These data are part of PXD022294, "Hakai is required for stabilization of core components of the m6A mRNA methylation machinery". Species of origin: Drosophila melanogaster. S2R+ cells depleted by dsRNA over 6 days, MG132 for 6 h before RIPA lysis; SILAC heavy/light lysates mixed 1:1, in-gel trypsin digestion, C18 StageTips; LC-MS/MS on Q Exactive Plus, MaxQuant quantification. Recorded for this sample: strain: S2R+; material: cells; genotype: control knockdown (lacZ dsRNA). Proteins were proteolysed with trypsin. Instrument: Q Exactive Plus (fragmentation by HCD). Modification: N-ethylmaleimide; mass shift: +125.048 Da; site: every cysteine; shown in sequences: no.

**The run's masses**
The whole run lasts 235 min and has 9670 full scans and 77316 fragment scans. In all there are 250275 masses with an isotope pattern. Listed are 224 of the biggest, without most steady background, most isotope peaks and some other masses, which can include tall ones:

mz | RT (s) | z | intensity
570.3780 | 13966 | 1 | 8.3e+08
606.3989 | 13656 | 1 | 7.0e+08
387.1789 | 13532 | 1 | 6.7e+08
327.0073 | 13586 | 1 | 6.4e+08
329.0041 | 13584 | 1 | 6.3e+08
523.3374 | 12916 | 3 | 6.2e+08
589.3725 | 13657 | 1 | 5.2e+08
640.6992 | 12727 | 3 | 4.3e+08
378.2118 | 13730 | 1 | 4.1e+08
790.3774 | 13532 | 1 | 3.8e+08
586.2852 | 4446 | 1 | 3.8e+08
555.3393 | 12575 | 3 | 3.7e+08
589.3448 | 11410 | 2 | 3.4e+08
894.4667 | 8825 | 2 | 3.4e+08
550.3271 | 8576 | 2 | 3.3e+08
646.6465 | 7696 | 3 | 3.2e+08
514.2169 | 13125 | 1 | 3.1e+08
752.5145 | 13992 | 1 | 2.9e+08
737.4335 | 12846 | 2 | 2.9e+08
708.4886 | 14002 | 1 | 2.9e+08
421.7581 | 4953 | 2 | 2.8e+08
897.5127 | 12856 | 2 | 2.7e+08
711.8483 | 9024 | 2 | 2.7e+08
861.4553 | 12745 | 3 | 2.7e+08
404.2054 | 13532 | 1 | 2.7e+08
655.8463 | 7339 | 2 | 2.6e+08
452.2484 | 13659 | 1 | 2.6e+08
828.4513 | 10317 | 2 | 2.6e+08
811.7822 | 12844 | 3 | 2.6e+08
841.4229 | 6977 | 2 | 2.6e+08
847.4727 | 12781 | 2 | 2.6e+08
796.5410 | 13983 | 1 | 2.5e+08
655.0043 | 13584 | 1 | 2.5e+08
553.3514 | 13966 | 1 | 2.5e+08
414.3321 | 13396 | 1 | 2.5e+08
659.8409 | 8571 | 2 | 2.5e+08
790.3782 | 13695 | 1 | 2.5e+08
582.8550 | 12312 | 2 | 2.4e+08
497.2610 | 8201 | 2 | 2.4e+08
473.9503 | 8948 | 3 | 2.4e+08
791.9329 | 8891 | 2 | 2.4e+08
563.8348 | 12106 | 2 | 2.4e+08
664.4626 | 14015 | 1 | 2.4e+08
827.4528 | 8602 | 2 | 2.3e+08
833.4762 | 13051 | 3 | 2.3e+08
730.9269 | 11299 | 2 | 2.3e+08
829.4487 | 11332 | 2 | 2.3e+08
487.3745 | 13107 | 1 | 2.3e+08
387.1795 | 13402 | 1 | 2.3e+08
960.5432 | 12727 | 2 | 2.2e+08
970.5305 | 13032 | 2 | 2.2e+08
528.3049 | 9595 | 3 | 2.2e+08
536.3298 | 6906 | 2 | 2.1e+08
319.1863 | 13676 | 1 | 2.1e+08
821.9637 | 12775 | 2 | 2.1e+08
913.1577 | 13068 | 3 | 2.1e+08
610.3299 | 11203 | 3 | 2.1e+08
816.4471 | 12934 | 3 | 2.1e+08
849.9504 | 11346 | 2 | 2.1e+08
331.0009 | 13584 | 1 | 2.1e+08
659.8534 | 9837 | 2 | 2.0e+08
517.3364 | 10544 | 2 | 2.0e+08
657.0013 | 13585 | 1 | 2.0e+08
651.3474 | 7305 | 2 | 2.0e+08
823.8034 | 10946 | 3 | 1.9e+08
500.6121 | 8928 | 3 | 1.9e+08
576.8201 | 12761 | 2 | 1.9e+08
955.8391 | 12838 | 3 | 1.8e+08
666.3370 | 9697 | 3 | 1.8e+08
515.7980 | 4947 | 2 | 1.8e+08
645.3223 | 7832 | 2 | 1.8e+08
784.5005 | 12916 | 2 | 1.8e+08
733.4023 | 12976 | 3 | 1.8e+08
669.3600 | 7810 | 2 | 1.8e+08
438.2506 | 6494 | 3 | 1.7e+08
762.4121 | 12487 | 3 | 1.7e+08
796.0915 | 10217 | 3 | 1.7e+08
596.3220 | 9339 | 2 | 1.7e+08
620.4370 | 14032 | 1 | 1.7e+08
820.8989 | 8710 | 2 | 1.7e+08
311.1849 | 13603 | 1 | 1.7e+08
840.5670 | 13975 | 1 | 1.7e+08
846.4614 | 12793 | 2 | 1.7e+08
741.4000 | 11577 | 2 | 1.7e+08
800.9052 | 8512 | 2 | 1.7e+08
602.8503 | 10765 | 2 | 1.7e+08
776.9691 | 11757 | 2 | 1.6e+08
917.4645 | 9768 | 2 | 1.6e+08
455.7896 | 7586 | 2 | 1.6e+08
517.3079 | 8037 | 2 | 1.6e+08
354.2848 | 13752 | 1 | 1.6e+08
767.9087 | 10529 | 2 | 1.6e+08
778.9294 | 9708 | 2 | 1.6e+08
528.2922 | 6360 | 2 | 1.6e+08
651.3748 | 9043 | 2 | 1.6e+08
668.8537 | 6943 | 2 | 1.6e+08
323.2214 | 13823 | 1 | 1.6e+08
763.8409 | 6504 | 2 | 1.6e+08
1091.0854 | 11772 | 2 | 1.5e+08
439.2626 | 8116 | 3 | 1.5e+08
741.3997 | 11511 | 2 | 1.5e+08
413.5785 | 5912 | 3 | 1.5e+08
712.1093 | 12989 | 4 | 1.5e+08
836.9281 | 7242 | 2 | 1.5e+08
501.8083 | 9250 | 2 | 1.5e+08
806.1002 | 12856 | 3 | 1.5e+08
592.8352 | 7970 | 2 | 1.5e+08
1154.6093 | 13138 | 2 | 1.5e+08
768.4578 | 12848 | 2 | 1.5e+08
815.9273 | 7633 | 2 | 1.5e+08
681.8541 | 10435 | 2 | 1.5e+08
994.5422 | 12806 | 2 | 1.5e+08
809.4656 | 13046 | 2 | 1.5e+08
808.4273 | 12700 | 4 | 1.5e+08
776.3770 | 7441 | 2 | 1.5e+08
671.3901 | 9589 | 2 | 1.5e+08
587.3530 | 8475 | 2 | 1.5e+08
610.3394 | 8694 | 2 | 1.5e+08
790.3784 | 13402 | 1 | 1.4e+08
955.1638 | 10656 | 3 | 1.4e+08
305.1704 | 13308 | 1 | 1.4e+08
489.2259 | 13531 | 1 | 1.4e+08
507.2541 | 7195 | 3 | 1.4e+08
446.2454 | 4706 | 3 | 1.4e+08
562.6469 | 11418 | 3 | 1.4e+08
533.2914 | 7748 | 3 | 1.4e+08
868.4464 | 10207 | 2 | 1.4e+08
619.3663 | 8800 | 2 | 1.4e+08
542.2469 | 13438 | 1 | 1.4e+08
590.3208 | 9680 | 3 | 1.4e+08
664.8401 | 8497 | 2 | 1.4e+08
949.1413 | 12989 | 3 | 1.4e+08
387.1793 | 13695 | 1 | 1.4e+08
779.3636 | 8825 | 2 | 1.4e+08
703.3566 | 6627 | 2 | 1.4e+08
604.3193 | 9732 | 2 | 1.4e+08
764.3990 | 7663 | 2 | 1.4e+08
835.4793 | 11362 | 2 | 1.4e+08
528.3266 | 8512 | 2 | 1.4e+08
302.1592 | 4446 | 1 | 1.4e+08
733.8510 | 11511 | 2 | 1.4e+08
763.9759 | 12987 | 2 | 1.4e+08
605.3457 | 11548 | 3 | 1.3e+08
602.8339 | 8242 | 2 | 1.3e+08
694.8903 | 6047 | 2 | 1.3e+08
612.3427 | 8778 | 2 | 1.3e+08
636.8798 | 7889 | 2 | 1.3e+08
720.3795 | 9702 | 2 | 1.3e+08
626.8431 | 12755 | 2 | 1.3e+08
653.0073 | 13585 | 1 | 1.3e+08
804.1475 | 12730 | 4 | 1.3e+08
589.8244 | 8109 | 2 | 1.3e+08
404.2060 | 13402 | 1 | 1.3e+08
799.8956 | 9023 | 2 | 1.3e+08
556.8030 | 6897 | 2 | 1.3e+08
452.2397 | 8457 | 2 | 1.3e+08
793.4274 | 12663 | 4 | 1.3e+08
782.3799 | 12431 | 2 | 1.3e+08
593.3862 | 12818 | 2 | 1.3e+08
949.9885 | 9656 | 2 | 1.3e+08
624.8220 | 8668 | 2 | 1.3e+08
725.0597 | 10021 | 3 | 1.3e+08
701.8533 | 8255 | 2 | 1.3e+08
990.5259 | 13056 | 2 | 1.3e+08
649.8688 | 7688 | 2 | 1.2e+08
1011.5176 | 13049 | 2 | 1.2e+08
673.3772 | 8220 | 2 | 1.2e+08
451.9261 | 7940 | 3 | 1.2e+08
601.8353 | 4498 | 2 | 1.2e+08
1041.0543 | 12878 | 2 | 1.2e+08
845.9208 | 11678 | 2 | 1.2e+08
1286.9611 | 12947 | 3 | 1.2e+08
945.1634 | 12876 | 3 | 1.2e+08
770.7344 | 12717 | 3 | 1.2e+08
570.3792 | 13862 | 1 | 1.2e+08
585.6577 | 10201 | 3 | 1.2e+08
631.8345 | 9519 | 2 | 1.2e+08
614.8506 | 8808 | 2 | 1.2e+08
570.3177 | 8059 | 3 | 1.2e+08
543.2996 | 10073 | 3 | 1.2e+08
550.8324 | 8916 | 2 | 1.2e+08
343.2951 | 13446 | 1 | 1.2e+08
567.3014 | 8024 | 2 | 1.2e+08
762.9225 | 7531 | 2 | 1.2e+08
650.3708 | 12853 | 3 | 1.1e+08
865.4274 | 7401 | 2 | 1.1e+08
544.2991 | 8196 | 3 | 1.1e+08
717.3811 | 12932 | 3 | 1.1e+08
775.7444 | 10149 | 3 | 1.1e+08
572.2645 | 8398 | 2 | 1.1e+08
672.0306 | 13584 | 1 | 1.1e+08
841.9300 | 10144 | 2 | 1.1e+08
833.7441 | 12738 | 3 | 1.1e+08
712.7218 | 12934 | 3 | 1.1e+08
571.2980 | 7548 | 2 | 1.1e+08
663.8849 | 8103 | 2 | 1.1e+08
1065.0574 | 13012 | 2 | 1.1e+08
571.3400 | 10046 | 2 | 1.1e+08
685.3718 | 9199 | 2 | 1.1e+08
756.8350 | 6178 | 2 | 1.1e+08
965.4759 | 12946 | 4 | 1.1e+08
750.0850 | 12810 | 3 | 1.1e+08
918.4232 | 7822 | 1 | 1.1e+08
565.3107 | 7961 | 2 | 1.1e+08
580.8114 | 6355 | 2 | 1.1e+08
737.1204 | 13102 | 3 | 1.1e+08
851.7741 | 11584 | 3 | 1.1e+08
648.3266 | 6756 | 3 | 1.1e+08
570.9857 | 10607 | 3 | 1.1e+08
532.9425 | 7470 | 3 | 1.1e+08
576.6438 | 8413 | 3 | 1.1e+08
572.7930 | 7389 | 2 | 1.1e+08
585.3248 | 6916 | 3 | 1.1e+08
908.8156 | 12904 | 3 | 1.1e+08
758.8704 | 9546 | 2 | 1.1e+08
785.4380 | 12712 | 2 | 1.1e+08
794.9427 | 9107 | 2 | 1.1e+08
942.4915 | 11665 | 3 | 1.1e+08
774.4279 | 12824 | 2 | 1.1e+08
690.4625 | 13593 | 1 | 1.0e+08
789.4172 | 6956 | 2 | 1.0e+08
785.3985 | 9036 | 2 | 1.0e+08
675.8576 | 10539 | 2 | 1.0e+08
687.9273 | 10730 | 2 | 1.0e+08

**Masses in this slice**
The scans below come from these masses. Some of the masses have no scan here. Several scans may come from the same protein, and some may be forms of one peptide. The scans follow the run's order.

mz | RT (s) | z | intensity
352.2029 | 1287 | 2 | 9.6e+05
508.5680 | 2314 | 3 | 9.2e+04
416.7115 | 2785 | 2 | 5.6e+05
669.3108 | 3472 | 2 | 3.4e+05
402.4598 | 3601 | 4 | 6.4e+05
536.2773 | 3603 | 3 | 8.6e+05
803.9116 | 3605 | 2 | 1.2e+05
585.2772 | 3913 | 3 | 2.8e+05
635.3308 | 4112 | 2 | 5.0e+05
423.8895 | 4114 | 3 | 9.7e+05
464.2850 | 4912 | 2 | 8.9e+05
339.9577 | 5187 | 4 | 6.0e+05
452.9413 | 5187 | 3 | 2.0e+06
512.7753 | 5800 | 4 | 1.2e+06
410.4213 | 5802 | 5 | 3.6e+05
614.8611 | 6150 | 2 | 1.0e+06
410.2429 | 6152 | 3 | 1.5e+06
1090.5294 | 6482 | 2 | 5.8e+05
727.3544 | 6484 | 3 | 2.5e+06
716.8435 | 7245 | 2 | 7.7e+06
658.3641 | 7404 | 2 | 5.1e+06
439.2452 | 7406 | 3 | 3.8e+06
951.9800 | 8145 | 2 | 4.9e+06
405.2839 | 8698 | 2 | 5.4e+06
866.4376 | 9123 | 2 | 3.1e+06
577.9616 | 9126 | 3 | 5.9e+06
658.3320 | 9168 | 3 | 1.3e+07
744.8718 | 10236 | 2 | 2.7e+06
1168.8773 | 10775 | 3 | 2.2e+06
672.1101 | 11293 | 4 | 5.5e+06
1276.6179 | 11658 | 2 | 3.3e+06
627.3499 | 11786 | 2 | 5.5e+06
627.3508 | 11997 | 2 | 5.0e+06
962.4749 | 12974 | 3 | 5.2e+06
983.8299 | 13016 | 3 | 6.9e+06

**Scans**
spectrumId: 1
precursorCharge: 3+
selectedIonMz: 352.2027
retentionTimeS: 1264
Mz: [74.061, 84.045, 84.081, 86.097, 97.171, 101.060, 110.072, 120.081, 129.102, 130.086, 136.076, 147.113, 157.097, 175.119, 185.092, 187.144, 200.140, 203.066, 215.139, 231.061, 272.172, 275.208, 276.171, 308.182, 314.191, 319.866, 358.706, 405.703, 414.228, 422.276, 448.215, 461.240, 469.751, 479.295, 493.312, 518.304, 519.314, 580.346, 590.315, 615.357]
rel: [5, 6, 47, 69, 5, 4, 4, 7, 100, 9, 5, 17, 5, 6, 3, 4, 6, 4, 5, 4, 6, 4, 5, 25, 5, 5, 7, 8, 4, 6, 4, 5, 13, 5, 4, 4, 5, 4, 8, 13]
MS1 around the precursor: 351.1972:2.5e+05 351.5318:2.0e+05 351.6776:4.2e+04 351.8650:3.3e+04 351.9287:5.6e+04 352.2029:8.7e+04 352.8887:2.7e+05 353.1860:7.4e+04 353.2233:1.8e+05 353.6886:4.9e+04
Putative peptide: LKDDSAFKK via the M+3 peak 0.90
Fragment matches: y1^2 at 74.06; imm K-17 at 84.08; imm L/I at 86.10; imm F at 120.08; y1-18 at 129.10; y1-17 at 130.09; y1 at 147.11; y2 at 275.21; y7^2 at 405.70; y3 at 422.28; y8-17^2 at 461.24; y8^2 at 469.75; y4 at 493.31; y5 at 580.35

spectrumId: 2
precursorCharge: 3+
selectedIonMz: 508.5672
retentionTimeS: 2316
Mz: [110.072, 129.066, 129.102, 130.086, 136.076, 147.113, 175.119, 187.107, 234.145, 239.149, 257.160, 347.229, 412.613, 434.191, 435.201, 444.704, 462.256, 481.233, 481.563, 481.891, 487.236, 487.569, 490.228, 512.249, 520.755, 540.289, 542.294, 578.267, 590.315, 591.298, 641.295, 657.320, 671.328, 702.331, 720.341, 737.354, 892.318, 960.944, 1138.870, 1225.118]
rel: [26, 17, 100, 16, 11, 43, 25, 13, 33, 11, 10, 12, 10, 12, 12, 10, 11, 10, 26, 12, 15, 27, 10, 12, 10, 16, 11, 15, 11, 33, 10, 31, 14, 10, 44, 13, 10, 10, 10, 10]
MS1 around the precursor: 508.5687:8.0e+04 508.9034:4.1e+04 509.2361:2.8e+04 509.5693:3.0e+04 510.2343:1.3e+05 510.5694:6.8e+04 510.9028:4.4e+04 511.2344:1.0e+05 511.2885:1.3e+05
Putative peptide: KQAVDDM[Oxidation]EEDISK 0.99
Fragment matches: y1-18 at 129.10; y1-17 at 130.09; y1 at 147.11; y2 at 234.15; b2-18 at 239.15; b2 at 257.16; y3 at 347.23; y7^2 at 434.19; y4 at 462.26; prec-64^3 at 487.24; prec-64^3+i at 487.57; b5 at 542.29; y5 at 591.30; b6 at 657.32; y6-18 at 702.33; y6 at 720.34

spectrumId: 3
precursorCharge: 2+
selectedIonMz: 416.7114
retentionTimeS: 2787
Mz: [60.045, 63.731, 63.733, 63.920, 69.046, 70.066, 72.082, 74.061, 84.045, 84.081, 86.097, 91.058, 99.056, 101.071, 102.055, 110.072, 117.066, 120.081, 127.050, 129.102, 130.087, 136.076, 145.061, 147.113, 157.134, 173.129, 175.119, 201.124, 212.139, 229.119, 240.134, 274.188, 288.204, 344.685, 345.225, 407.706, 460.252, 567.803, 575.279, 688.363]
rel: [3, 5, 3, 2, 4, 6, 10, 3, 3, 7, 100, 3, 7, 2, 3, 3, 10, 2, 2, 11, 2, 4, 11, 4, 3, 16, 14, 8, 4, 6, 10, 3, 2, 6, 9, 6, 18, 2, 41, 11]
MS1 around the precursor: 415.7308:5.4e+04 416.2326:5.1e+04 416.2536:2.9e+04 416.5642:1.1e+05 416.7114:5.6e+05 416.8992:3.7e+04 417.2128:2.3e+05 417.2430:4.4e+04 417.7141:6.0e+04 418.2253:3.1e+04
Putative peptide: GSLDDAVR 0.99
Fragment matches: imm S at 60.05; imm V at 72.08; imm L/I at 86.10; a2 at 117.07; b2-18 at 127.05; b2 at 145.06; int. SL-28 at 173.13; y1 at 175.12; int. SL at 201.12; int. LD at 229.12; b3-18 at 240.13; y2 at 274.19; y6^2 at 344.69; y3 at 345.23; prec-18^2 at 407.71; y4 at 460.25; y5 at 575.28; y6 at 688.36

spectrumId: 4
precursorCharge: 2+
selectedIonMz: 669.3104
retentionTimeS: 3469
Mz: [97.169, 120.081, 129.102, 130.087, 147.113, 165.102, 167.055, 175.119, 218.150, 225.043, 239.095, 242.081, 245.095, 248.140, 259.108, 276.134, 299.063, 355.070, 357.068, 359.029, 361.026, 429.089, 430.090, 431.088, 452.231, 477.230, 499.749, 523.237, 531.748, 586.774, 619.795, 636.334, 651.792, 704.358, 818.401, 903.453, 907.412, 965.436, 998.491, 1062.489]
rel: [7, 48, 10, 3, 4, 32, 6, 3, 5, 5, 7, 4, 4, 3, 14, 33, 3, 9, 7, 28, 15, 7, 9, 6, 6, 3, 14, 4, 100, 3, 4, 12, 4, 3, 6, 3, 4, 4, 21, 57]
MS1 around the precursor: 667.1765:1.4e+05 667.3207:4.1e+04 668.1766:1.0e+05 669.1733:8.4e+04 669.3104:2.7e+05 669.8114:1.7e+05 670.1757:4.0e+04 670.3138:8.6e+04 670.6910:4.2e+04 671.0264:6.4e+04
Putative peptide: FQPM[Oxidation]NNLSGGEK 0.99
Fragment matches: imm F at 120.08; y1-18 at 129.10; y1-17 at 130.09; y1 at 147.11; int. PM[Oxidation] at 245.10; a2 at 248.14; b2-17 at 259.11; b2 at 276.13; y5 at 477.23; y10-64^2 at 499.75; y10-17^2 at 523.24; y10^2 at 531.75; y11-18^2 at 586.77; y7 at 704.36; y8 at 818.40; y9 at 965.44; y10-64 at 998.49; y10 at 1062.49

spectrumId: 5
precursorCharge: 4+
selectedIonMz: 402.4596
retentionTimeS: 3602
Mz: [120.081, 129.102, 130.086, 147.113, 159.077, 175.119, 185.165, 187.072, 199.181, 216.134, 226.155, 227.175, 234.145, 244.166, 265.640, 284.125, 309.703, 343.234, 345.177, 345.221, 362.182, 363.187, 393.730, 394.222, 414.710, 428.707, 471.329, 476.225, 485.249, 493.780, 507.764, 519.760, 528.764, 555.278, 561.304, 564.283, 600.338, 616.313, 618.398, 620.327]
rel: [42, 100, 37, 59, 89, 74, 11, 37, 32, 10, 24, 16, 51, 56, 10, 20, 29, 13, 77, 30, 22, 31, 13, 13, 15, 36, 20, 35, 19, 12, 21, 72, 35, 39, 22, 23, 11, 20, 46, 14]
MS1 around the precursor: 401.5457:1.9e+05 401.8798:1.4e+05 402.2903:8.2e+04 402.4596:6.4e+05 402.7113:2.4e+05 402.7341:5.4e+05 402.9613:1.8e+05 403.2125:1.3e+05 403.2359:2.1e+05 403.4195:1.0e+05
Putative peptide: EIHNVGSHLSAVESK 0.90
Fragment matches: y1-18 at 129.10; y1-17 at 130.09; y1 at 147.11; y2-18 at 216.13; y2 at 234.15; y3-18 at 345.18; b3-18 at 362.18; y3 at 363.19; b8-18^2 at 428.71; b4-18 at 476.23; b9-18^2 at 485.25; y10^2 at 507.76; b10-18^2 at 528.76; b11-18^2 at 564.28; y6 at 620.33

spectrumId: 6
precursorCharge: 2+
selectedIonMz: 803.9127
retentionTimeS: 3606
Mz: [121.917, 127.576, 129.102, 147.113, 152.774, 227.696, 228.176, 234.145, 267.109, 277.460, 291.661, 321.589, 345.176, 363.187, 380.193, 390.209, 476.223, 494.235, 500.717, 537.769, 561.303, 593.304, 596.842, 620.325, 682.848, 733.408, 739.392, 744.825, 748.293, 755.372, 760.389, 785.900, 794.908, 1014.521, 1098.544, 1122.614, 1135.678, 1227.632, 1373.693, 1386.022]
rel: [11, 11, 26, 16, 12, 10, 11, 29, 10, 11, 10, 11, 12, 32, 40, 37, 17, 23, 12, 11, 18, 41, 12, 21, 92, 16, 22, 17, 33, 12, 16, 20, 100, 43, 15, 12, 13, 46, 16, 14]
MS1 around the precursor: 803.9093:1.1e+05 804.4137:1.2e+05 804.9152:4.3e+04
Same neutral mass as scan 5, at another charge and at about the same time. Shared peaks include scan 5's y1, y2, y3 and y6.
Putative peptide: EIHNVGSHLSAVESK 0.99
Fragment matches: y1-18 at 129.10; y1 at 147.11; y2 at 234.15; y3-18 at 345.18; y3 at 363.19; b3 at 380.19; b4-18 at 476.22; b4 at 494.24; b10^2 at 537.77; b5 at 593.30; y6 at 620.33; y13^2 at 682.85; y7 at 733.41; y14^2 at 739.39; prec-18^2 at 794.91; y10 at 1014.52; y12 at 1227.63

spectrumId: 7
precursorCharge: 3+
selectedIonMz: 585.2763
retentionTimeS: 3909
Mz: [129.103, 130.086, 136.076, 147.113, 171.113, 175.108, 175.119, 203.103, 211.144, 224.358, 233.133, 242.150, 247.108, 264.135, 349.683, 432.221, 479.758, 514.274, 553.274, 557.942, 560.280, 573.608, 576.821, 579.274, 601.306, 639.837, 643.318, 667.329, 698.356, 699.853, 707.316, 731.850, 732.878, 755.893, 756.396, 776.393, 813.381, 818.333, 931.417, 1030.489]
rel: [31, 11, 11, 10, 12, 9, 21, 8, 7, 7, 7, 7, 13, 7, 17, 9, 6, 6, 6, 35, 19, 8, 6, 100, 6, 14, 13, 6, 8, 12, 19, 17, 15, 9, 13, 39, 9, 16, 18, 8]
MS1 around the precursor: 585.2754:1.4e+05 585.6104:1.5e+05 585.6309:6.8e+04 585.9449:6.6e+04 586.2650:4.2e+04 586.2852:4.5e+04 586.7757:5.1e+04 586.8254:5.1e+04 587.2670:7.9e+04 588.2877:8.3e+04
Putative peptide: QYEERELVM[Oxidation]QQER 0.99
Fragment matches: imm Y at 136.08; y1 at 175.12; a2 at 264.14; y3 at 432.22; y4 at 560.28; prec-18^3 at 579.27; y5-64 at 643.32; y10^2 at 667.33; y11-64^2 at 699.85; y5 at 707.32; y11^2 at 731.85; y12^2 at 813.38; b6-17 at 818.33; b7-17 at 931.42; b8-17 at 1030.49

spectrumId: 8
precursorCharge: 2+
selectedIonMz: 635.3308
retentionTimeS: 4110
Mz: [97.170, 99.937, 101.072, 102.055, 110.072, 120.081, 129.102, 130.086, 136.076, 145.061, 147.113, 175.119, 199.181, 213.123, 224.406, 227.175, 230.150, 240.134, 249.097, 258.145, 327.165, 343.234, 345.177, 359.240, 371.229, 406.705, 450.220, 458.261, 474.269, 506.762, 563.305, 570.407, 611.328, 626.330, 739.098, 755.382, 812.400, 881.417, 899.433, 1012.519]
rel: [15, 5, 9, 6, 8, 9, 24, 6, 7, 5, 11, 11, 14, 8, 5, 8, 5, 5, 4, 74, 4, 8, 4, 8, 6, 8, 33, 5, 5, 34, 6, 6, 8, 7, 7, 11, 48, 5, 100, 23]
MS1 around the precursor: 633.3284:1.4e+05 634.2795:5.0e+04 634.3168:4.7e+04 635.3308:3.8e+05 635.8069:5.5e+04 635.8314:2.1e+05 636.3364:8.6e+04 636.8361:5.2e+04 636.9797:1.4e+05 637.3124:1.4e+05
Putative peptide: SGLISGGSHDLAR 0.99
Fragment matches: imm H at 110.07; b2 at 145.06; y1 at 175.12; int. LI-28 at 199.18; int. LI at 227.18; a3 at 230.15; b3-18 at 240.13; b3 at 258.15; a4 at 343.23; y3 at 359.24; b4 at 371.23; y8^2 at 406.71; y9^2 at 450.22; b5 at 458.26; y4 at 474.27; y10^2 at 506.76; y11^2 at 563.31; y5 at 611.33; prec-18^2 at 626.33; y7 at 755.38; y8 at 812.40; y9-18 at 881.42; y9 at 899.43; y10 at 1012.52

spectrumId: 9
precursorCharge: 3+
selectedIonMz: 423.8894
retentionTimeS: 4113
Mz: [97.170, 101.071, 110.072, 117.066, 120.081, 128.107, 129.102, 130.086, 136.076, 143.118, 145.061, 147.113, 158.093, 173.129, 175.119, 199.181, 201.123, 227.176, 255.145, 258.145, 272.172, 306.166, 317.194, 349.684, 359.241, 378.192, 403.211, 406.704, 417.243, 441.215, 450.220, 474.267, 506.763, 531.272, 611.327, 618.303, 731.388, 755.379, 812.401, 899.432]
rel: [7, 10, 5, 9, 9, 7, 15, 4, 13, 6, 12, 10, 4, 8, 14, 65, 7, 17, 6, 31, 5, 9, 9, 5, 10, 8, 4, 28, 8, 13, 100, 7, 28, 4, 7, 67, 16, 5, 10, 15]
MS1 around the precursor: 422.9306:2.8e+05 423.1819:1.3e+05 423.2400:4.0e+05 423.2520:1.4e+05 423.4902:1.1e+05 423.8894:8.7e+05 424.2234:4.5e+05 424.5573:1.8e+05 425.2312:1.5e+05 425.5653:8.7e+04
Same neutral mass as scan 8, in a different charge state and at about the same time. Recurring here: that scan's y4, y5, y7, y8, y8^2, y9, y9^2 and y10^2.
Putative peptide: SGLISGGSHDLAR 0.99
Fragment matches: imm H at 110.07; a2 at 117.07; b2 at 145.06; y1-17 at 158.09; int. IS-28 at 173.13; y1 at 175.12; int. LI-28 at 199.18; int. IS at 201.12; int. LI at 227.18; b3 at 258.15; y5^2 at 306.17; y6^2 at 349.68; y3 at 359.24; y7^2 at 378.19; y8^2 at 406.70; y9-18^2 at 441.22; y9^2 at 450.22; y4 at 474.27; y10^2 at 506.76; y5 at 611.33; y7 at 755.38; y8 at 812.40; y9 at 899.43

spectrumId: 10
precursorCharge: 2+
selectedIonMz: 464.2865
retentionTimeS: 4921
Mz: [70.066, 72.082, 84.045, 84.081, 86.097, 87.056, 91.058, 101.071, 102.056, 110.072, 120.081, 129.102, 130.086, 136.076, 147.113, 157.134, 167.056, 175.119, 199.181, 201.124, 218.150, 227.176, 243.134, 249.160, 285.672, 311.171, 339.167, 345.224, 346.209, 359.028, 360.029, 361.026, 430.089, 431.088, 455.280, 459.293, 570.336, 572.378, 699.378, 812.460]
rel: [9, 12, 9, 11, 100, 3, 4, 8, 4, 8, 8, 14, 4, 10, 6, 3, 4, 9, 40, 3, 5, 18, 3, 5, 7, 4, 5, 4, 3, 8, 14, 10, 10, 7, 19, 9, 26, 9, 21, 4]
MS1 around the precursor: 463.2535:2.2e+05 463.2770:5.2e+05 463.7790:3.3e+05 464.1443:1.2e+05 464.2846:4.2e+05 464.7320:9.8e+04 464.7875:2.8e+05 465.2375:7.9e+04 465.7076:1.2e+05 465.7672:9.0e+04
Putative peptide: QNILLQAK 0.99
Fragment matches: imm Q-17 at 84.05; imm K-17 at 84.08; imm L/I at 86.10; imm N at 87.06; a1 at 101.07; y1-18 at 129.10; y1-17 at 130.09; y1 at 147.11; y2-17 at 201.12; y2 at 218.15; b3-17 at 339.17; y3 at 346.21; prec-18^2 at 455.28; y4 at 459.29; y5 at 572.38

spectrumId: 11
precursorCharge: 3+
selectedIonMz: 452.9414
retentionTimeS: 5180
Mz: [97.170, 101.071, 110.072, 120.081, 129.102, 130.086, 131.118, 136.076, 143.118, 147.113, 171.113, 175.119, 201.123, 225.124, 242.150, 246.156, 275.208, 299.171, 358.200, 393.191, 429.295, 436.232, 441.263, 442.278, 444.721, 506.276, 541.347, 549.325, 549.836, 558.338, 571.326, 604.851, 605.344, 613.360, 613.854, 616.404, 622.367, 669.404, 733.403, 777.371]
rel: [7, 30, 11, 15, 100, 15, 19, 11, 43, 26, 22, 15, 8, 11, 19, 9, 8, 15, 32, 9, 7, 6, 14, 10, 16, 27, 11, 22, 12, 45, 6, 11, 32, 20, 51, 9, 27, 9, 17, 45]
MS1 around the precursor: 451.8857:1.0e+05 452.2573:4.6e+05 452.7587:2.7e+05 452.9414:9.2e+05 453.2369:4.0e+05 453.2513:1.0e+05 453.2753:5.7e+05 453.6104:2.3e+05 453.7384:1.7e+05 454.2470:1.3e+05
Putative peptide: LQEELKELVKK 0.99
Fragment matches: imm Q at 101.07; y1-18 at 129.10; y1-17 at 130.09; y1 at 147.11; b2-17 at 225.12; b2 at 242.15; y2 at 275.21; y7^2 at 429.30; y9^2 at 558.34; y10-18^2 at 613.36; y10-17^2 at 613.85; y5 at 616.40; y10^2 at 622.37
Probably mixed in: GLQVLM[Oxidation]AR [z=2] - b2 at 171.11; y1 at 175.12; y2 at 246.16; b3 at 299.17; y3 at 393.19; y4 at 506.28; y5 at 605.34; y6 at 733.40

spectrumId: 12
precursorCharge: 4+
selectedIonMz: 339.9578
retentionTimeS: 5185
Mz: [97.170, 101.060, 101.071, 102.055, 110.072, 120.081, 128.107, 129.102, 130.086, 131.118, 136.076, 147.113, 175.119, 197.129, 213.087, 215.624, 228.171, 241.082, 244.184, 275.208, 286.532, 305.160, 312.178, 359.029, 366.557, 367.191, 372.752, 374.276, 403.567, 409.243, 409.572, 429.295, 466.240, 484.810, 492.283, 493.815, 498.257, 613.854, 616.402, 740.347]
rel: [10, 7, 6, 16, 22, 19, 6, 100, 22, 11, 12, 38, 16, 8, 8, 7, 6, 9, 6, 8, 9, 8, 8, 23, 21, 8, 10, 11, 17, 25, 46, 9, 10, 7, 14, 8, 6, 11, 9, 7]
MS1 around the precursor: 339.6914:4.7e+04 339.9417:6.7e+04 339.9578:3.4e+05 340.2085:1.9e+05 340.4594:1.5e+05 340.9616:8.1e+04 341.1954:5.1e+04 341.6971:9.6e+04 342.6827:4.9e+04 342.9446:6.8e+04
The same neutral mass as scan 11, in a different charge state and at about the same time. The peaks in common include scan 11's y1, y2, y5 and y7^2.
Putative peptide: LQEELKELVKK 0.99
Fragment matches: imm Q at 101.07; imm E at 102.06; y1-18 at 129.10; y1-17 at 130.09; y1 at 147.11; y4^2 at 244.18; y2 at 275.21; y7^3 at 286.53; y6^2 at 372.75; y3 at 374.28; y7^2 at 429.30; y8-18^2 at 484.81; y8^2 at 493.82; y10-17^2 at 613.85; y5 at 616.40

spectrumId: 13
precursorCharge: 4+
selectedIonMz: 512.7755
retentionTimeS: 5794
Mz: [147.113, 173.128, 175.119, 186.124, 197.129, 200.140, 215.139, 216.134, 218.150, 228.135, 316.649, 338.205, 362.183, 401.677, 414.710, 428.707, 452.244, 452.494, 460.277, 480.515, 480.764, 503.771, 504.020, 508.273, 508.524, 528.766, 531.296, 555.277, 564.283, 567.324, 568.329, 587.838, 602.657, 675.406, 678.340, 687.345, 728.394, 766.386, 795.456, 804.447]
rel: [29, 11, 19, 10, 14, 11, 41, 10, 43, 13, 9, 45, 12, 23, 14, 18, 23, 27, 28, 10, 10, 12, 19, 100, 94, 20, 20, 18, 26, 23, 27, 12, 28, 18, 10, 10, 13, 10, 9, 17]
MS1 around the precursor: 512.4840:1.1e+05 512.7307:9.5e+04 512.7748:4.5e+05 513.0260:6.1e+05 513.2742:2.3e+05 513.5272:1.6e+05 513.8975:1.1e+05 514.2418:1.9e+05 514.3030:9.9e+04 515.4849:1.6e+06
Relative to scan 6, the neutral mass is about 441.26 Da heavier. The peaks in common include scan 6's y1. Shifted by that mass: scan 6's y2 to 675.41 (y6 here), y3 to 804.45 (y7 here).
Putative peptide: EIHNVGSHLSAVESKIEAK 0.99
Fragment matches: y1 at 147.11; y2-18 at 200.14; a2 at 215.14; int. SK at 216.13; y2 at 218.15; y6^2 at 338.21; b3-18 at 362.18; b8-18^2 at 428.71; y17^4 at 452.24; y17^4+i at 452.49; y4 at 460.28; y18^4 at 480.52; y18^4+i at 480.76; prec-18^4 at 508.27; prec-17^4 at 508.52; b10-18^2 at 528.77; y10^2 at 531.30; b11-18^2 at 564.28; y11^2 at 587.84; y17^3 at 602.66; y6 at 675.41; b13-18^2 at 678.34; b13^2 at 687.35; y14^2 at 728.39; y7 at 804.45

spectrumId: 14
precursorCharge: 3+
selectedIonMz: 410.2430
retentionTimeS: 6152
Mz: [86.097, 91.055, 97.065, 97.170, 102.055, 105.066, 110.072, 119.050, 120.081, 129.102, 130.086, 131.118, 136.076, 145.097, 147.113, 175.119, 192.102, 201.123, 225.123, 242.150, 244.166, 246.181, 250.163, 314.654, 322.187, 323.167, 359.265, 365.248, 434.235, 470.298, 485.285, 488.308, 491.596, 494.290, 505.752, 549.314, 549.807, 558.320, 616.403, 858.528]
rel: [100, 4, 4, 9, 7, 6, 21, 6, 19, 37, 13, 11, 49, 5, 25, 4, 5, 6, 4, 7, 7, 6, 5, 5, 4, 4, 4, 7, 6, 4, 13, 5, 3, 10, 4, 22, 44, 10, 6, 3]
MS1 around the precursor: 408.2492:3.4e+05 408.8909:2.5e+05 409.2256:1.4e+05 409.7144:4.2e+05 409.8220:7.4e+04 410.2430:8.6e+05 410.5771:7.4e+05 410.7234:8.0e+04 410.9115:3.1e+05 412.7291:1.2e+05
Against scan 12, this peptide measures about 128.09 Da lighter. Recurring here: scan 12's y1. Moved by the same mass, divided by the ion's charge: scan 12's y3 to 246.18 (y2 here), y5 to 488.31 (y4 here), y7^2 to 365.25 (y6^2 here).
Putative peptide: LQEELKELVK 0.99
Fragment matches: imm L/I at 86.10; imm E at 102.06; y1-18 at 129.10; y1-17 at 130.09; y1 at 147.11; b2-17 at 225.12; b2 at 242.15; y2 at 246.18; y3 at 359.27; y6^2 at 365.25; y4-18 at 470.30; y8-18^2 at 485.29; y4 at 488.31; y8^2 at 494.29; y9-18^2 at 549.31; y9-17^2 at 549.81; y9^2 at 558.32; y5 at 616.40; y7 at 858.53

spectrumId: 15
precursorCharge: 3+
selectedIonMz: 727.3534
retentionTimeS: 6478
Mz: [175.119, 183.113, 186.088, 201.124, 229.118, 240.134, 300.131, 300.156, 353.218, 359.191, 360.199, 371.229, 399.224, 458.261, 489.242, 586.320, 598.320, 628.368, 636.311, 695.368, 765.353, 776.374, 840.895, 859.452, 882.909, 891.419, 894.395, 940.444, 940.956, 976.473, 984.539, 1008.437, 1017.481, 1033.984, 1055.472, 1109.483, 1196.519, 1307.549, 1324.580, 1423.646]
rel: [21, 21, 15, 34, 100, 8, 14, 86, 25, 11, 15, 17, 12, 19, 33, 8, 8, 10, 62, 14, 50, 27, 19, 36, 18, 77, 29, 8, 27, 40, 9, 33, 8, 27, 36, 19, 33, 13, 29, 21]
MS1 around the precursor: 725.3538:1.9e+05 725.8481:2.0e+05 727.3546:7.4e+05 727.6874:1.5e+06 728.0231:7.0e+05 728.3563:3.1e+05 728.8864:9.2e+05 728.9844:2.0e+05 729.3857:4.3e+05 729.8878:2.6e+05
Putative peptide: LDAVTEKVQSTNEEFENAR 0.99
Fragment matches: y1 at 175.12; int. NA at 186.09; a2 at 201.12; b2 at 229.12; b3 at 300.16; int. TEK at 359.19; y3 at 360.20; a4 at 371.23; b4 at 399.22; int. VTEK at 458.26; y4 at 489.24; y5 at 636.31; y6 at 765.35; y13^2 at 776.37; y14^2 at 840.90; y15-17^2 at 882.91; y15^2 at 891.42; y7 at 894.40; y16^2 at 940.96; y17^2 at 976.47; b9 at 984.54; y8 at 1008.44; y18^2 at 1033.98; y9 at 1109.48; y10 at 1196.52; y11-17 at 1307.55; y11 at 1324.58; y12 at 1423.65

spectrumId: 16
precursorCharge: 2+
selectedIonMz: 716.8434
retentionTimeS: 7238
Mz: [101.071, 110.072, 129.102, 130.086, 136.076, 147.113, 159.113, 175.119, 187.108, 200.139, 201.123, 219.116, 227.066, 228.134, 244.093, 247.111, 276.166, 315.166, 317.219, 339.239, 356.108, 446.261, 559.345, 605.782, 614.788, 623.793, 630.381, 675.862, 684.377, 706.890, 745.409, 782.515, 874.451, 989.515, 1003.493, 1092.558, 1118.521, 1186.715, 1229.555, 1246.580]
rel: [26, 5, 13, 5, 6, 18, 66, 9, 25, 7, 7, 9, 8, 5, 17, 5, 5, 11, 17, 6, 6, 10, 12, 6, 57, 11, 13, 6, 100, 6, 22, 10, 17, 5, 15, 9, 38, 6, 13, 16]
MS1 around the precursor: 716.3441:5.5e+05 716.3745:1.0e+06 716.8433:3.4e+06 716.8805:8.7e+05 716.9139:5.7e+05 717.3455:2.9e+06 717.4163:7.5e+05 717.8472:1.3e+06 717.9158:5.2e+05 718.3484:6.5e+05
Putative peptide: SVQDEEDALEGLK 0.99
Fragment matches: imm Q at 101.07; y1-18 at 129.10; y1-17 at 130.09; y1 at 147.11; a2 at 159.11; b2 at 187.11; int. VQ-28 at 200.14; int. VQ at 228.13; int. QD at 244.09; b3 at 315.17; y3 at 317.22; y4 at 446.26; y5 at 559.35; y11-18^2 at 614.79; y11^2 at 623.79; y6 at 630.38; y7 at 745.41; y8 at 874.45; y9 at 1003.49; y10 at 1118.52; y11-17 at 1229.56; y11 at 1246.58

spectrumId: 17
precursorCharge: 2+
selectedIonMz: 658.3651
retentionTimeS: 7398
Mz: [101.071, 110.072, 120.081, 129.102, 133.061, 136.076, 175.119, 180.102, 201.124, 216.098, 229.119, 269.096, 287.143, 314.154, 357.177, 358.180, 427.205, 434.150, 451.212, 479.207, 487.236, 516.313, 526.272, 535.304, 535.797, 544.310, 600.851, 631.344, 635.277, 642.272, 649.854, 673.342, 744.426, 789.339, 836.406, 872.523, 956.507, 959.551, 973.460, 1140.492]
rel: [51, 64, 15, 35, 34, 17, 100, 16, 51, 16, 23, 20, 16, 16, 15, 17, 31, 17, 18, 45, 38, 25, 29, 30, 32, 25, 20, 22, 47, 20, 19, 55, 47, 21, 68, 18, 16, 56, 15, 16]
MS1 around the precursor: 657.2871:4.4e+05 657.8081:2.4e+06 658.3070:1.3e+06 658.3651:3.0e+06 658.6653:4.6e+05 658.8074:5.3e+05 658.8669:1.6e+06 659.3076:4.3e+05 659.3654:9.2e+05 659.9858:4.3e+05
Putative peptide: DLQSKLDVLER 0.99
Fragment matches: imm Q at 101.07; y1 at 175.12; a2 at 201.12; b2 at 229.12; b3 at 357.18; y4 at 516.31; y9-18^2 at 535.30; y9-17^2 at 535.80; y9^2 at 544.31; y10^2 at 600.85; y5 at 631.34; prec-17^2 at 649.85; y6 at 744.43; y7 at 872.52; y8 at 959.55
Probably mixed in: CLHYFVHDR [z=2] - y3 at 427.21; b3 at 479.21; y4 at 526.27; b4 at 642.27; y5 at 673.34; b5 at 789.34; y6 at 836.41; y7 at 973.46; b8 at 1140.49

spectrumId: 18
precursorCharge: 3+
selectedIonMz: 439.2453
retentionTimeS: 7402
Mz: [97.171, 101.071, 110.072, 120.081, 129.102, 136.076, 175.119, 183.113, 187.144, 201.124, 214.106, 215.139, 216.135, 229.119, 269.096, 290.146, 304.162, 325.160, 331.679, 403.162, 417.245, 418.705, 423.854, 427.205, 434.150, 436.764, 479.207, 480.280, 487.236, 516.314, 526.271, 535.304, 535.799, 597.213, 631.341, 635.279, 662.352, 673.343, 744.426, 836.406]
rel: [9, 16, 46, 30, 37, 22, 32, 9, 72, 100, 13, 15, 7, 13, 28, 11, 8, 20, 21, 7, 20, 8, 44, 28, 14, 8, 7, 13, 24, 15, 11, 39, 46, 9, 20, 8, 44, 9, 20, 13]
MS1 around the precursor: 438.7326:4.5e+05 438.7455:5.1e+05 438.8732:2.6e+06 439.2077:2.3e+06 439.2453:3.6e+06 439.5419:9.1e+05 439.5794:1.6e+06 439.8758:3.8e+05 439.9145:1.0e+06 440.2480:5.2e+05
Same neutral mass as scan 17, in a different charge state and at about the same time. Shared peaks include scan 17's b2, y1, y4, y5 and y6.
Putative peptide: DLQSKLDVLER 0.99
Fragment matches: imm Q at 101.07; y1 at 175.12; a2 at 201.12; b2 at 229.12; y2 at 304.16; y3 at 417.25; y7^2 at 436.76; y8^2 at 480.28; y4 at 516.31; y9-18^2 at 535.30; y9-17^2 at 535.80; y5 at 631.34; y6 at 744.43
Probably mixed in: CLHYFVHDR [z=3] - y2 at 290.15; y3 at 427.21; b3 at 479.21; y4 at 526.27; y5 at 673.34; y6 at 836.41

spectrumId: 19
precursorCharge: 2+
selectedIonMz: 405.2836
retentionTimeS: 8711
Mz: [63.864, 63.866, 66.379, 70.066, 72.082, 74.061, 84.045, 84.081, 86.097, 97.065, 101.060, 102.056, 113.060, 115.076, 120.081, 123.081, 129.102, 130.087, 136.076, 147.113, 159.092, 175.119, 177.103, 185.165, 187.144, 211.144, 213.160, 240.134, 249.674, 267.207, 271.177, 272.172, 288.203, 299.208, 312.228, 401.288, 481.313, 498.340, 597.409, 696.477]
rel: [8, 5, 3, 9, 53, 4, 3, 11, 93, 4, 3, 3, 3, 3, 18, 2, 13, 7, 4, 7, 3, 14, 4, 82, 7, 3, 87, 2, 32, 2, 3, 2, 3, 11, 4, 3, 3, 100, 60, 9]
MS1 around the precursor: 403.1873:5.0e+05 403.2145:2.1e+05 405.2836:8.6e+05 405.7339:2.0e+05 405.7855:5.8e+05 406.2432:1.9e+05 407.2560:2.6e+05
Putative peptide: LVVPLLR 0.50; IVVPLLR 0.50
Fragment matches for the first candidate: imm P at 70.07; imm V at 72.08; imm L/I at 86.10; y1 at 175.12; a2 at 185.17; int. PL at 211.14; b2 at 213.16; y4^2 at 249.67; y2-17 at 271.18; y2 at 288.20; y5^2 at 299.21; b3 at 312.23; y3 at 401.29; y4-17 at 481.31; y4 at 498.34; y5 at 597.41; y6 at 696.48

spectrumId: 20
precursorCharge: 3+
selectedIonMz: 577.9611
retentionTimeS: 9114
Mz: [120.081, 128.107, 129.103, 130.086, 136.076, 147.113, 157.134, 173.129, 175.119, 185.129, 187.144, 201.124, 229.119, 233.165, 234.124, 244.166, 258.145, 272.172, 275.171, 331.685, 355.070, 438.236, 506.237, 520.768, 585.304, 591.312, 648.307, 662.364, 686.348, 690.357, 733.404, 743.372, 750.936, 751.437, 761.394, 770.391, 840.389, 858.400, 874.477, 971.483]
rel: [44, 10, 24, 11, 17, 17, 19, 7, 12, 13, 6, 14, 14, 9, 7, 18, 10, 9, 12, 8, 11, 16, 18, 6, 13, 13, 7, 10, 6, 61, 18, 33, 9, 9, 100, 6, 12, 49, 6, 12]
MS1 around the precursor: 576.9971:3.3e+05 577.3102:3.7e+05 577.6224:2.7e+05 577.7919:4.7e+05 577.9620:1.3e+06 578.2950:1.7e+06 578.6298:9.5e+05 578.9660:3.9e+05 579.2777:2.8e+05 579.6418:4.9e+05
Putative peptide: SRFDALALDGTFYQK 0.99
Fragment matches: imm F at 120.08; y1-18 at 129.10; y1-17 at 130.09; imm Y at 136.08; y1 at 147.11; int. AL-28 at 157.13; int. AL at 185.13; int. LD-28 at 201.12; int. LD at 229.12; y2-17 at 258.15; y2 at 275.17; y3 at 438.24; b4 at 506.24; y4 at 585.30; a6 at 662.36; y5 at 686.35; b6 at 690.36; a7 at 733.40; y6 at 743.37; b7 at 761.39; y7-18 at 840.39; y7 at 858.40; b8 at 874.48; y8 at 971.48

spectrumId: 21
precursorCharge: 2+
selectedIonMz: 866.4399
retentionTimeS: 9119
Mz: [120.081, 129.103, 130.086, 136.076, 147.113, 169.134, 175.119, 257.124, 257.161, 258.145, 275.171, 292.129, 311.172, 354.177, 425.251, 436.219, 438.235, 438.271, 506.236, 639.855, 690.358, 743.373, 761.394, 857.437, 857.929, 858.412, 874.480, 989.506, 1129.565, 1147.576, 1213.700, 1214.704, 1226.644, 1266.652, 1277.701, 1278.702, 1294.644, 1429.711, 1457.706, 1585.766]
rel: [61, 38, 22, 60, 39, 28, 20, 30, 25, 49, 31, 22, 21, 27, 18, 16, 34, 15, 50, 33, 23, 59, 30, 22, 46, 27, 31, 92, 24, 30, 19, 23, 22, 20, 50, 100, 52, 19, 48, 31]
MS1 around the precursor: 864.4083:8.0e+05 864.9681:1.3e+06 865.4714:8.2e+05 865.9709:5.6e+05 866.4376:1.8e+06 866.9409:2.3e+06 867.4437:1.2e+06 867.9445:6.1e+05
The same neutral mass as scan 20, in a different charge state and at about the same time. The peaks in common include that scan's b4, b6, b7, b8, y1, y2, y3 and y6.
Putative peptide: SRFDALALDGTFYQK 0.99
Fragment matches: imm F at 120.08; y1-18 at 129.10; y1-17 at 130.09; imm Y at 136.08; y1 at 147.11; y2-18 at 257.16; y2-17 at 258.15; y2 at 275.17; int. YQ at 292.13; y3 at 438.24; b4 at 506.24; b6 at 690.36; y6 at 743.37; b7 at 761.39; prec-18^2 at 857.44; prec-17^2 at 857.93; b8 at 874.48; b9 at 989.51; b11-18 at 1129.57; b11 at 1147.58; y11 at 1226.64; a12 at 1266.65; b12 at 1294.64; a13 at 1429.71; b13 at 1457.71; b14 at 1585.77

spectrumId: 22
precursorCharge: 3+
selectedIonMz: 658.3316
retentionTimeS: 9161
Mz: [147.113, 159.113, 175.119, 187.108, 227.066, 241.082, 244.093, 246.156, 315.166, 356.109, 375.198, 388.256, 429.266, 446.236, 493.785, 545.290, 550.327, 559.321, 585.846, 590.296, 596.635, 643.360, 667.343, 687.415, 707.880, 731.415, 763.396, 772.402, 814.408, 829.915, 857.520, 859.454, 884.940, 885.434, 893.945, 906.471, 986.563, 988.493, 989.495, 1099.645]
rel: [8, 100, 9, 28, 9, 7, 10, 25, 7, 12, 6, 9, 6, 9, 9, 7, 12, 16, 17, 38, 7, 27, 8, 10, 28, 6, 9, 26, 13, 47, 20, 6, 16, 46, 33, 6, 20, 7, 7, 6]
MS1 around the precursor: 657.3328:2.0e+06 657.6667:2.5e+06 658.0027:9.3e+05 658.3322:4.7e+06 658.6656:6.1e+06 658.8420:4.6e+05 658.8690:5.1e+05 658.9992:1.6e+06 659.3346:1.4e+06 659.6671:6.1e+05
Against scan 16, the neutral mass is about 540.30 Da heavier. Recurring here: scan 16's b2 and b3. Moved by the same mass, divided by the ion's charge: that scan's y1 to 687.42 (y6 here), y3 to 857.52 (y8 here), y4 to 986.56 (y9 here), y5 to 1099.65 (y10 here), y11^2 to 893.95 (y16^2 here).
Putative peptide: SVQDEEDALEGLKLAEAR 0.99
Fragment matches: a2 at 159.11; y1 at 175.12; b2 at 187.11; int. QD at 244.09; y2 at 246.16; b3 at 315.17; y3 at 375.20; y8^2 at 429.27; y4 at 446.24; y9^2 at 493.79; y10^2 at 550.33; y5 at 559.32; y11^2 at 585.85; y12^2 at 643.36; y6 at 687.42; y13^2 at 707.88; y14-18^2 at 763.40; y14^2 at 772.40; y15^2 at 829.92; y8 at 857.52; y16-18^2 at 884.94; y16-17^2 at 885.43; y16^2 at 893.95; y9 at 986.56; y10 at 1099.65
Probably mixed in: VPENINFPAEEENVLQK [z=3] - y1 at 147.11; y3 at 388.26; b6 at 667.34; b7 at 814.41; y7 at 859.45; y8 at 988.49

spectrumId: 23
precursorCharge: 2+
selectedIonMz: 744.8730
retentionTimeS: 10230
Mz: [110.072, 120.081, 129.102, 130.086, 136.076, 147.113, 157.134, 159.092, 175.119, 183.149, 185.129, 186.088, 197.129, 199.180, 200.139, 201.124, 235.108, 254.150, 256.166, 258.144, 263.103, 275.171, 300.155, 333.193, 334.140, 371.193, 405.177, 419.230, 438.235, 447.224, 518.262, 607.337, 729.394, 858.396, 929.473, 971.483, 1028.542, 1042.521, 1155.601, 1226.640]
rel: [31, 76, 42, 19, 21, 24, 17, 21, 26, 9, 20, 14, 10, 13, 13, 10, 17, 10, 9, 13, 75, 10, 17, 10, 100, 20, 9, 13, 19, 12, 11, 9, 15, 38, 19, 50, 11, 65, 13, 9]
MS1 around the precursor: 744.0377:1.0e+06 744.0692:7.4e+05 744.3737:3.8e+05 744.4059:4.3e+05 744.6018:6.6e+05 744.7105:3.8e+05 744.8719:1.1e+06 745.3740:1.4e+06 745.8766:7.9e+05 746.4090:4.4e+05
Compared with scan 20, this peptide measures about 243.13 Da lighter. Recurring here: that scan's y1, y2, y3, y7 and y8. Moved by the same mass: scan 20's b4 to 263.10 (b2 here), b6 to 447.22 (b4 here), b7 to 518.26 (b5 here).
Putative peptide: FDALALDGTFYQK 0.99
Fragment matches: imm F at 120.08; y1-18 at 129.10; y1-17 at 130.09; imm Y at 136.08; y1 at 147.11; int. AL-28 at 157.13; int. AL at 185.13; a2 at 235.11; int. ALA at 256.17; y2-17 at 258.14; b2 at 263.10; y2 at 275.17; int. DAL at 300.16; b3 at 334.14; int. DALA at 371.19; a4 at 419.23; y3 at 438.24; b4 at 447.22; b5 at 518.26; y7 at 858.40; y8 at 971.48; y9 at 1042.52; y10 at 1155.60; y11 at 1226.64

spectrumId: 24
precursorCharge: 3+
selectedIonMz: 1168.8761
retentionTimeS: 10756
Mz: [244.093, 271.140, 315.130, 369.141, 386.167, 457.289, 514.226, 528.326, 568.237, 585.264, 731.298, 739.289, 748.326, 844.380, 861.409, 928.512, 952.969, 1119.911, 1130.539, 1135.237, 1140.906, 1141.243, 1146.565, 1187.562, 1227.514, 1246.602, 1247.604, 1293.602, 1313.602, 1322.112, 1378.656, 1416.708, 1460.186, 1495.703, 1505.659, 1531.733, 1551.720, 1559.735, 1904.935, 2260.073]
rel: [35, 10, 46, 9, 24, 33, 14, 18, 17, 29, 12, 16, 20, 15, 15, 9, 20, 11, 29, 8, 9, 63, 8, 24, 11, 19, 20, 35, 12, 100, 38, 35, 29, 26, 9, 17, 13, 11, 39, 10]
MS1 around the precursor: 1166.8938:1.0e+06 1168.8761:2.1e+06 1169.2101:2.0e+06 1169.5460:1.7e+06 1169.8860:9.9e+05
Putative peptide: NEAAQAYIGPDNPEEPYLDGINYNCVAPGKR via the M+1 peak 0.99
Fragment matches: b2 at 244.09; int. AAQ at 271.14; b3 at 315.13; b4-17 at 369.14; b4 at 386.17; y4 at 457.29; b5 at 514.23; y5 at 528.33; b6-17 at 568.24; b6 at 585.26; b7-17 at 731.30; b7 at 748.33; b8-17 at 844.38; b8 at 861.41; y16^2 at 952.97; y19^2 at 1130.54; y20^2 at 1187.56; y10 at 1246.60; y10+i at 1247.60; y22^2 at 1293.60; y23-17^2 at 1313.60; y23^2 at 1322.11; y24^2 at 1378.66; y12 at 1416.71; y25^2 at 1460.19; y26^2 at 1495.70; y13 at 1531.73; y27^2 at 1559.74; y16 at 1904.94; y19 at 2260.07

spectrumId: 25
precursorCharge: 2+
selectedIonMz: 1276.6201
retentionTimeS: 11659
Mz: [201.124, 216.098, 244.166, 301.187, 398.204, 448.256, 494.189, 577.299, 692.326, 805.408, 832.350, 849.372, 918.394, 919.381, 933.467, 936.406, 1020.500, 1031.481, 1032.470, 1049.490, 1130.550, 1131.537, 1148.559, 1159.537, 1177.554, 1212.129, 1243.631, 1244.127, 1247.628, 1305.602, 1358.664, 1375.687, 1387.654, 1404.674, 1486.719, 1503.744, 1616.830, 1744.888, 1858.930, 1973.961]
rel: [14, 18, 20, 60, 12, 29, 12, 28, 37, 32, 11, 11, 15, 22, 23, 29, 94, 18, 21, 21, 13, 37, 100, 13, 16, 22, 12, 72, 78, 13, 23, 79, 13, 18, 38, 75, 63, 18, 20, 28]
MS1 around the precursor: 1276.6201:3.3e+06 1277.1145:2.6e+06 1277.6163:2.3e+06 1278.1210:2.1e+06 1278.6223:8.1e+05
Putative peptide: SISQYDNQLQQVQSQLDEFGPK 0.99
Fragment matches: b2 at 201.12; int. SQ at 216.10; y2 at 244.17; y3 at 301.19; b4-18 at 398.20; y4 at 448.26; int. SQYD at 494.19; y5 at 577.30; y6 at 692.33; y7 at 805.41; b8-18 at 918.39; b8-17 at 919.38; y8 at 933.47; b8 at 936.41; y9 at 1020.50; b9-18 at 1031.48; b9-17 at 1032.47; b9 at 1049.49; y10-18 at 1130.55; y10-17 at 1131.54; y10 at 1148.56; b10-18 at 1159.54; b10 at 1177.55; y11 at 1247.63; b11 at 1305.60; y12-17 at 1358.66; y12 at 1375.69; b12-17 at 1387.65; b12 at 1404.67; y13-17 at 1486.72; y13 at 1503.74; y14 at 1616.83; y15 at 1744.89; y16 at 1858.93; y17 at 1973.96

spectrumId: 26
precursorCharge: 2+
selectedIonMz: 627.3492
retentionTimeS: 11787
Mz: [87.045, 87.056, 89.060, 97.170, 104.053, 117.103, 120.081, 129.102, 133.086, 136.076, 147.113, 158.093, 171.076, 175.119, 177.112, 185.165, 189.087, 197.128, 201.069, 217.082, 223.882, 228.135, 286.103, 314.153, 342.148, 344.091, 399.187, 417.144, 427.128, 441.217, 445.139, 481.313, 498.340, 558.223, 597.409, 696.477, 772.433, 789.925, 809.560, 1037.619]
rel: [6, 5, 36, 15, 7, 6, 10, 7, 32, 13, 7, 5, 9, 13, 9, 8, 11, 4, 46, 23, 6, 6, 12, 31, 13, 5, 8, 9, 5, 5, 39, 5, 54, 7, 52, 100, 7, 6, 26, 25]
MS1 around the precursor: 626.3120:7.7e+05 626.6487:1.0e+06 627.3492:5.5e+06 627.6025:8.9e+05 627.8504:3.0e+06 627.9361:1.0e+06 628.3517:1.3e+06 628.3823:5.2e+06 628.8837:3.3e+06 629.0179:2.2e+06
Putative peptide: TDCIVVPLLR 0.99
Fragment matches: y1-17 at 158.09; y1 at 175.12; a2 at 189.09; int. VP at 197.13; b2 at 217.08; int. CI-28 at 314.15; int. CI at 342.15; int. DC at 344.09; a3 at 417.14; b3-18 at 427.13; int. CIV at 441.22; b3 at 445.14; y4-17 at 481.31; y4 at 498.34; b4 at 558.22; y5 at 597.41; y6 at 696.48; y7 at 809.56; y8 at 1037.62

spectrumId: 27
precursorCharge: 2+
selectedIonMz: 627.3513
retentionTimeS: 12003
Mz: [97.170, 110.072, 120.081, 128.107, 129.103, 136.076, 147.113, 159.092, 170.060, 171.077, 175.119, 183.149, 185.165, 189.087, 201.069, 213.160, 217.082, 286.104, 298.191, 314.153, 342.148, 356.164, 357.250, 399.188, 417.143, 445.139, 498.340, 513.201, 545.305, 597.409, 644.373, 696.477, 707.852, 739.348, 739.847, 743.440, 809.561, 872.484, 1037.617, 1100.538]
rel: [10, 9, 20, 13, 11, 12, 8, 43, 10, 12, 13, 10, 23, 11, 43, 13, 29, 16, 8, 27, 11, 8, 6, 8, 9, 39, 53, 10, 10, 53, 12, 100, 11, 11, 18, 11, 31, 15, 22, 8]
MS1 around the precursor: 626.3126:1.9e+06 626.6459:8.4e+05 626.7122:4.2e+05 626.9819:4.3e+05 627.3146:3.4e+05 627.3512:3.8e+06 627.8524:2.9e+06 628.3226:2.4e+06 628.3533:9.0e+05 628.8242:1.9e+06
Same precursor as scan 26, but 4 min later. Shared peaks include scan 26's b2, b3, y1, y4, y5, y6, y7 and y8.
Putative peptide: TDCIVVPLLR 0.99
Fragment matches: y1 at 175.12; int. IV-28 at 185.17; a2 at 189.09; int. IV at 213.16; b2 at 217.08; int. CI-28 at 314.15; int. CI at 342.15; a3 at 417.14; b3 at 445.14; y4 at 498.34; y5 at 597.41; y6 at 696.48; y7 at 809.56; y8 at 1037.62

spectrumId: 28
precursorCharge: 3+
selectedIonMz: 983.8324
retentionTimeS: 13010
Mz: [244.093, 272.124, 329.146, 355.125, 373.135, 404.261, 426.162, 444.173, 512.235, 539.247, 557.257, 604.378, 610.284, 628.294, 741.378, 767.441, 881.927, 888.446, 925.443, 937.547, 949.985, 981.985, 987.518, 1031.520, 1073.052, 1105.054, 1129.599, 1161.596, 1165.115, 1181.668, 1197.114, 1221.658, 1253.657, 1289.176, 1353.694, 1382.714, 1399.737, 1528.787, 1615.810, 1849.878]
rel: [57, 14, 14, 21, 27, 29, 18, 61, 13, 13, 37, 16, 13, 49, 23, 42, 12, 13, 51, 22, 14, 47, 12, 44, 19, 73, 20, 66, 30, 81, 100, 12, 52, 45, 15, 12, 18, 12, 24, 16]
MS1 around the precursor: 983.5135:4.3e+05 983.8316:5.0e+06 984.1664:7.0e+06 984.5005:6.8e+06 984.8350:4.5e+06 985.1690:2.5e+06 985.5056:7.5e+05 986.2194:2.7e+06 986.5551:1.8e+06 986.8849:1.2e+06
Putative peptide: no reliable match

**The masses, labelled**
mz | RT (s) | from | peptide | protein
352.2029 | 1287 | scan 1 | LKDDSAFKK via the M+3 peak | SMC1
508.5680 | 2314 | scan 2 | KQAVDDM[Oxidation]EEDISK | SMC1
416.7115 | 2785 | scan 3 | GSLDDAVR | SMC1
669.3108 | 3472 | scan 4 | FQPM[Oxidation]NNLSGGEK | SMC1
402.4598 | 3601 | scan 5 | EIHNVGSHLSAVESK | SMC1
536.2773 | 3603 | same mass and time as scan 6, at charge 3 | EIHNVGSHLSAVESK | SMC1
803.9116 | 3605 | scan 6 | EIHNVGSHLSAVESK | SMC1
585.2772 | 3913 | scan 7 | QYEERELVM[Oxidation]QQER | SMC1
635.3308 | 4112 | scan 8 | SGLISGGSHDLAR | SMC1
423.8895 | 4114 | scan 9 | SGLISGGSHDLAR | SMC1
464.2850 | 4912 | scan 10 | QNILLQAK | SMC1
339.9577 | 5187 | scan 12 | LQEELKELVKK | SMC1
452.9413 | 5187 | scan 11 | LQEELKELVKK | SMC1
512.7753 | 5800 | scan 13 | EIHNVGSHLSAVESKIEAK | SMC1
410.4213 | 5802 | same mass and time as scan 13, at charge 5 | EIHNVGSHLSAVESKIEAK | SMC1
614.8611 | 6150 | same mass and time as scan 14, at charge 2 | LQEELKELVK | SMC1
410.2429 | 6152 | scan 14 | LQEELKELVK | SMC1
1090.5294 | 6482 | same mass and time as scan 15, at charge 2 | LDAVTEKVQSTNEEFENAR | SMC1
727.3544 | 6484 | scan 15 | LDAVTEKVQSTNEEFENAR | SMC1
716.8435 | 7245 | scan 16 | SVQDEEDALEGLK | SMC1
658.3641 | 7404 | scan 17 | DLQSKLDVLER | SMC1
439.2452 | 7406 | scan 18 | DLQSKLDVLER | SMC1
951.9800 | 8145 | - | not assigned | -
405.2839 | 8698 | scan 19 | LVVPLLR (I or L uncertain) | SMC1
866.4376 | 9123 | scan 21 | SRFDALALDGTFYQK | SMC1
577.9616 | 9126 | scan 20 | SRFDALALDGTFYQK | SMC1
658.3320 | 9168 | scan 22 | SVQDEEDALEGLKLAEAR | SMC1
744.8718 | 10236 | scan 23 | FDALALDGTFYQK | SMC1
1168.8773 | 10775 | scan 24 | NEAAQAYIGPDNPEEPYLDGINYNCVAPGKR via the M+1 peak | SMC1
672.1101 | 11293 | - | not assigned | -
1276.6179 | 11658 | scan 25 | SISQYDNQLQQVQSQLDEFGPK | SMC1
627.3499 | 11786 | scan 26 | TDCIVVPLLR | SMC1
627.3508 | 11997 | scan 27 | TDCIVVPLLR | SMC1
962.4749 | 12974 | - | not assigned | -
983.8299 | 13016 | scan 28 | not assigned | -

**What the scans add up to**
- Scans 1, 2, 3, 4, 5, 6, 7, 8, 9, 10, 11, 12, 13, 14, 15, 16, 17, 18, 19, 20, 21, 22, 23, 24, 25, 26 and 27: 21 peptides of Structural maintenance of chromosomes protein (SMC1, Q9VCD8). These scans cover residues 660-687, 707-717, 751-772, 816-828, 864-881, 904-916, 927-945, 950-975, 1006-1014, 1022-1032, 1044-1062 and 1104-1146 of its 1238 residues.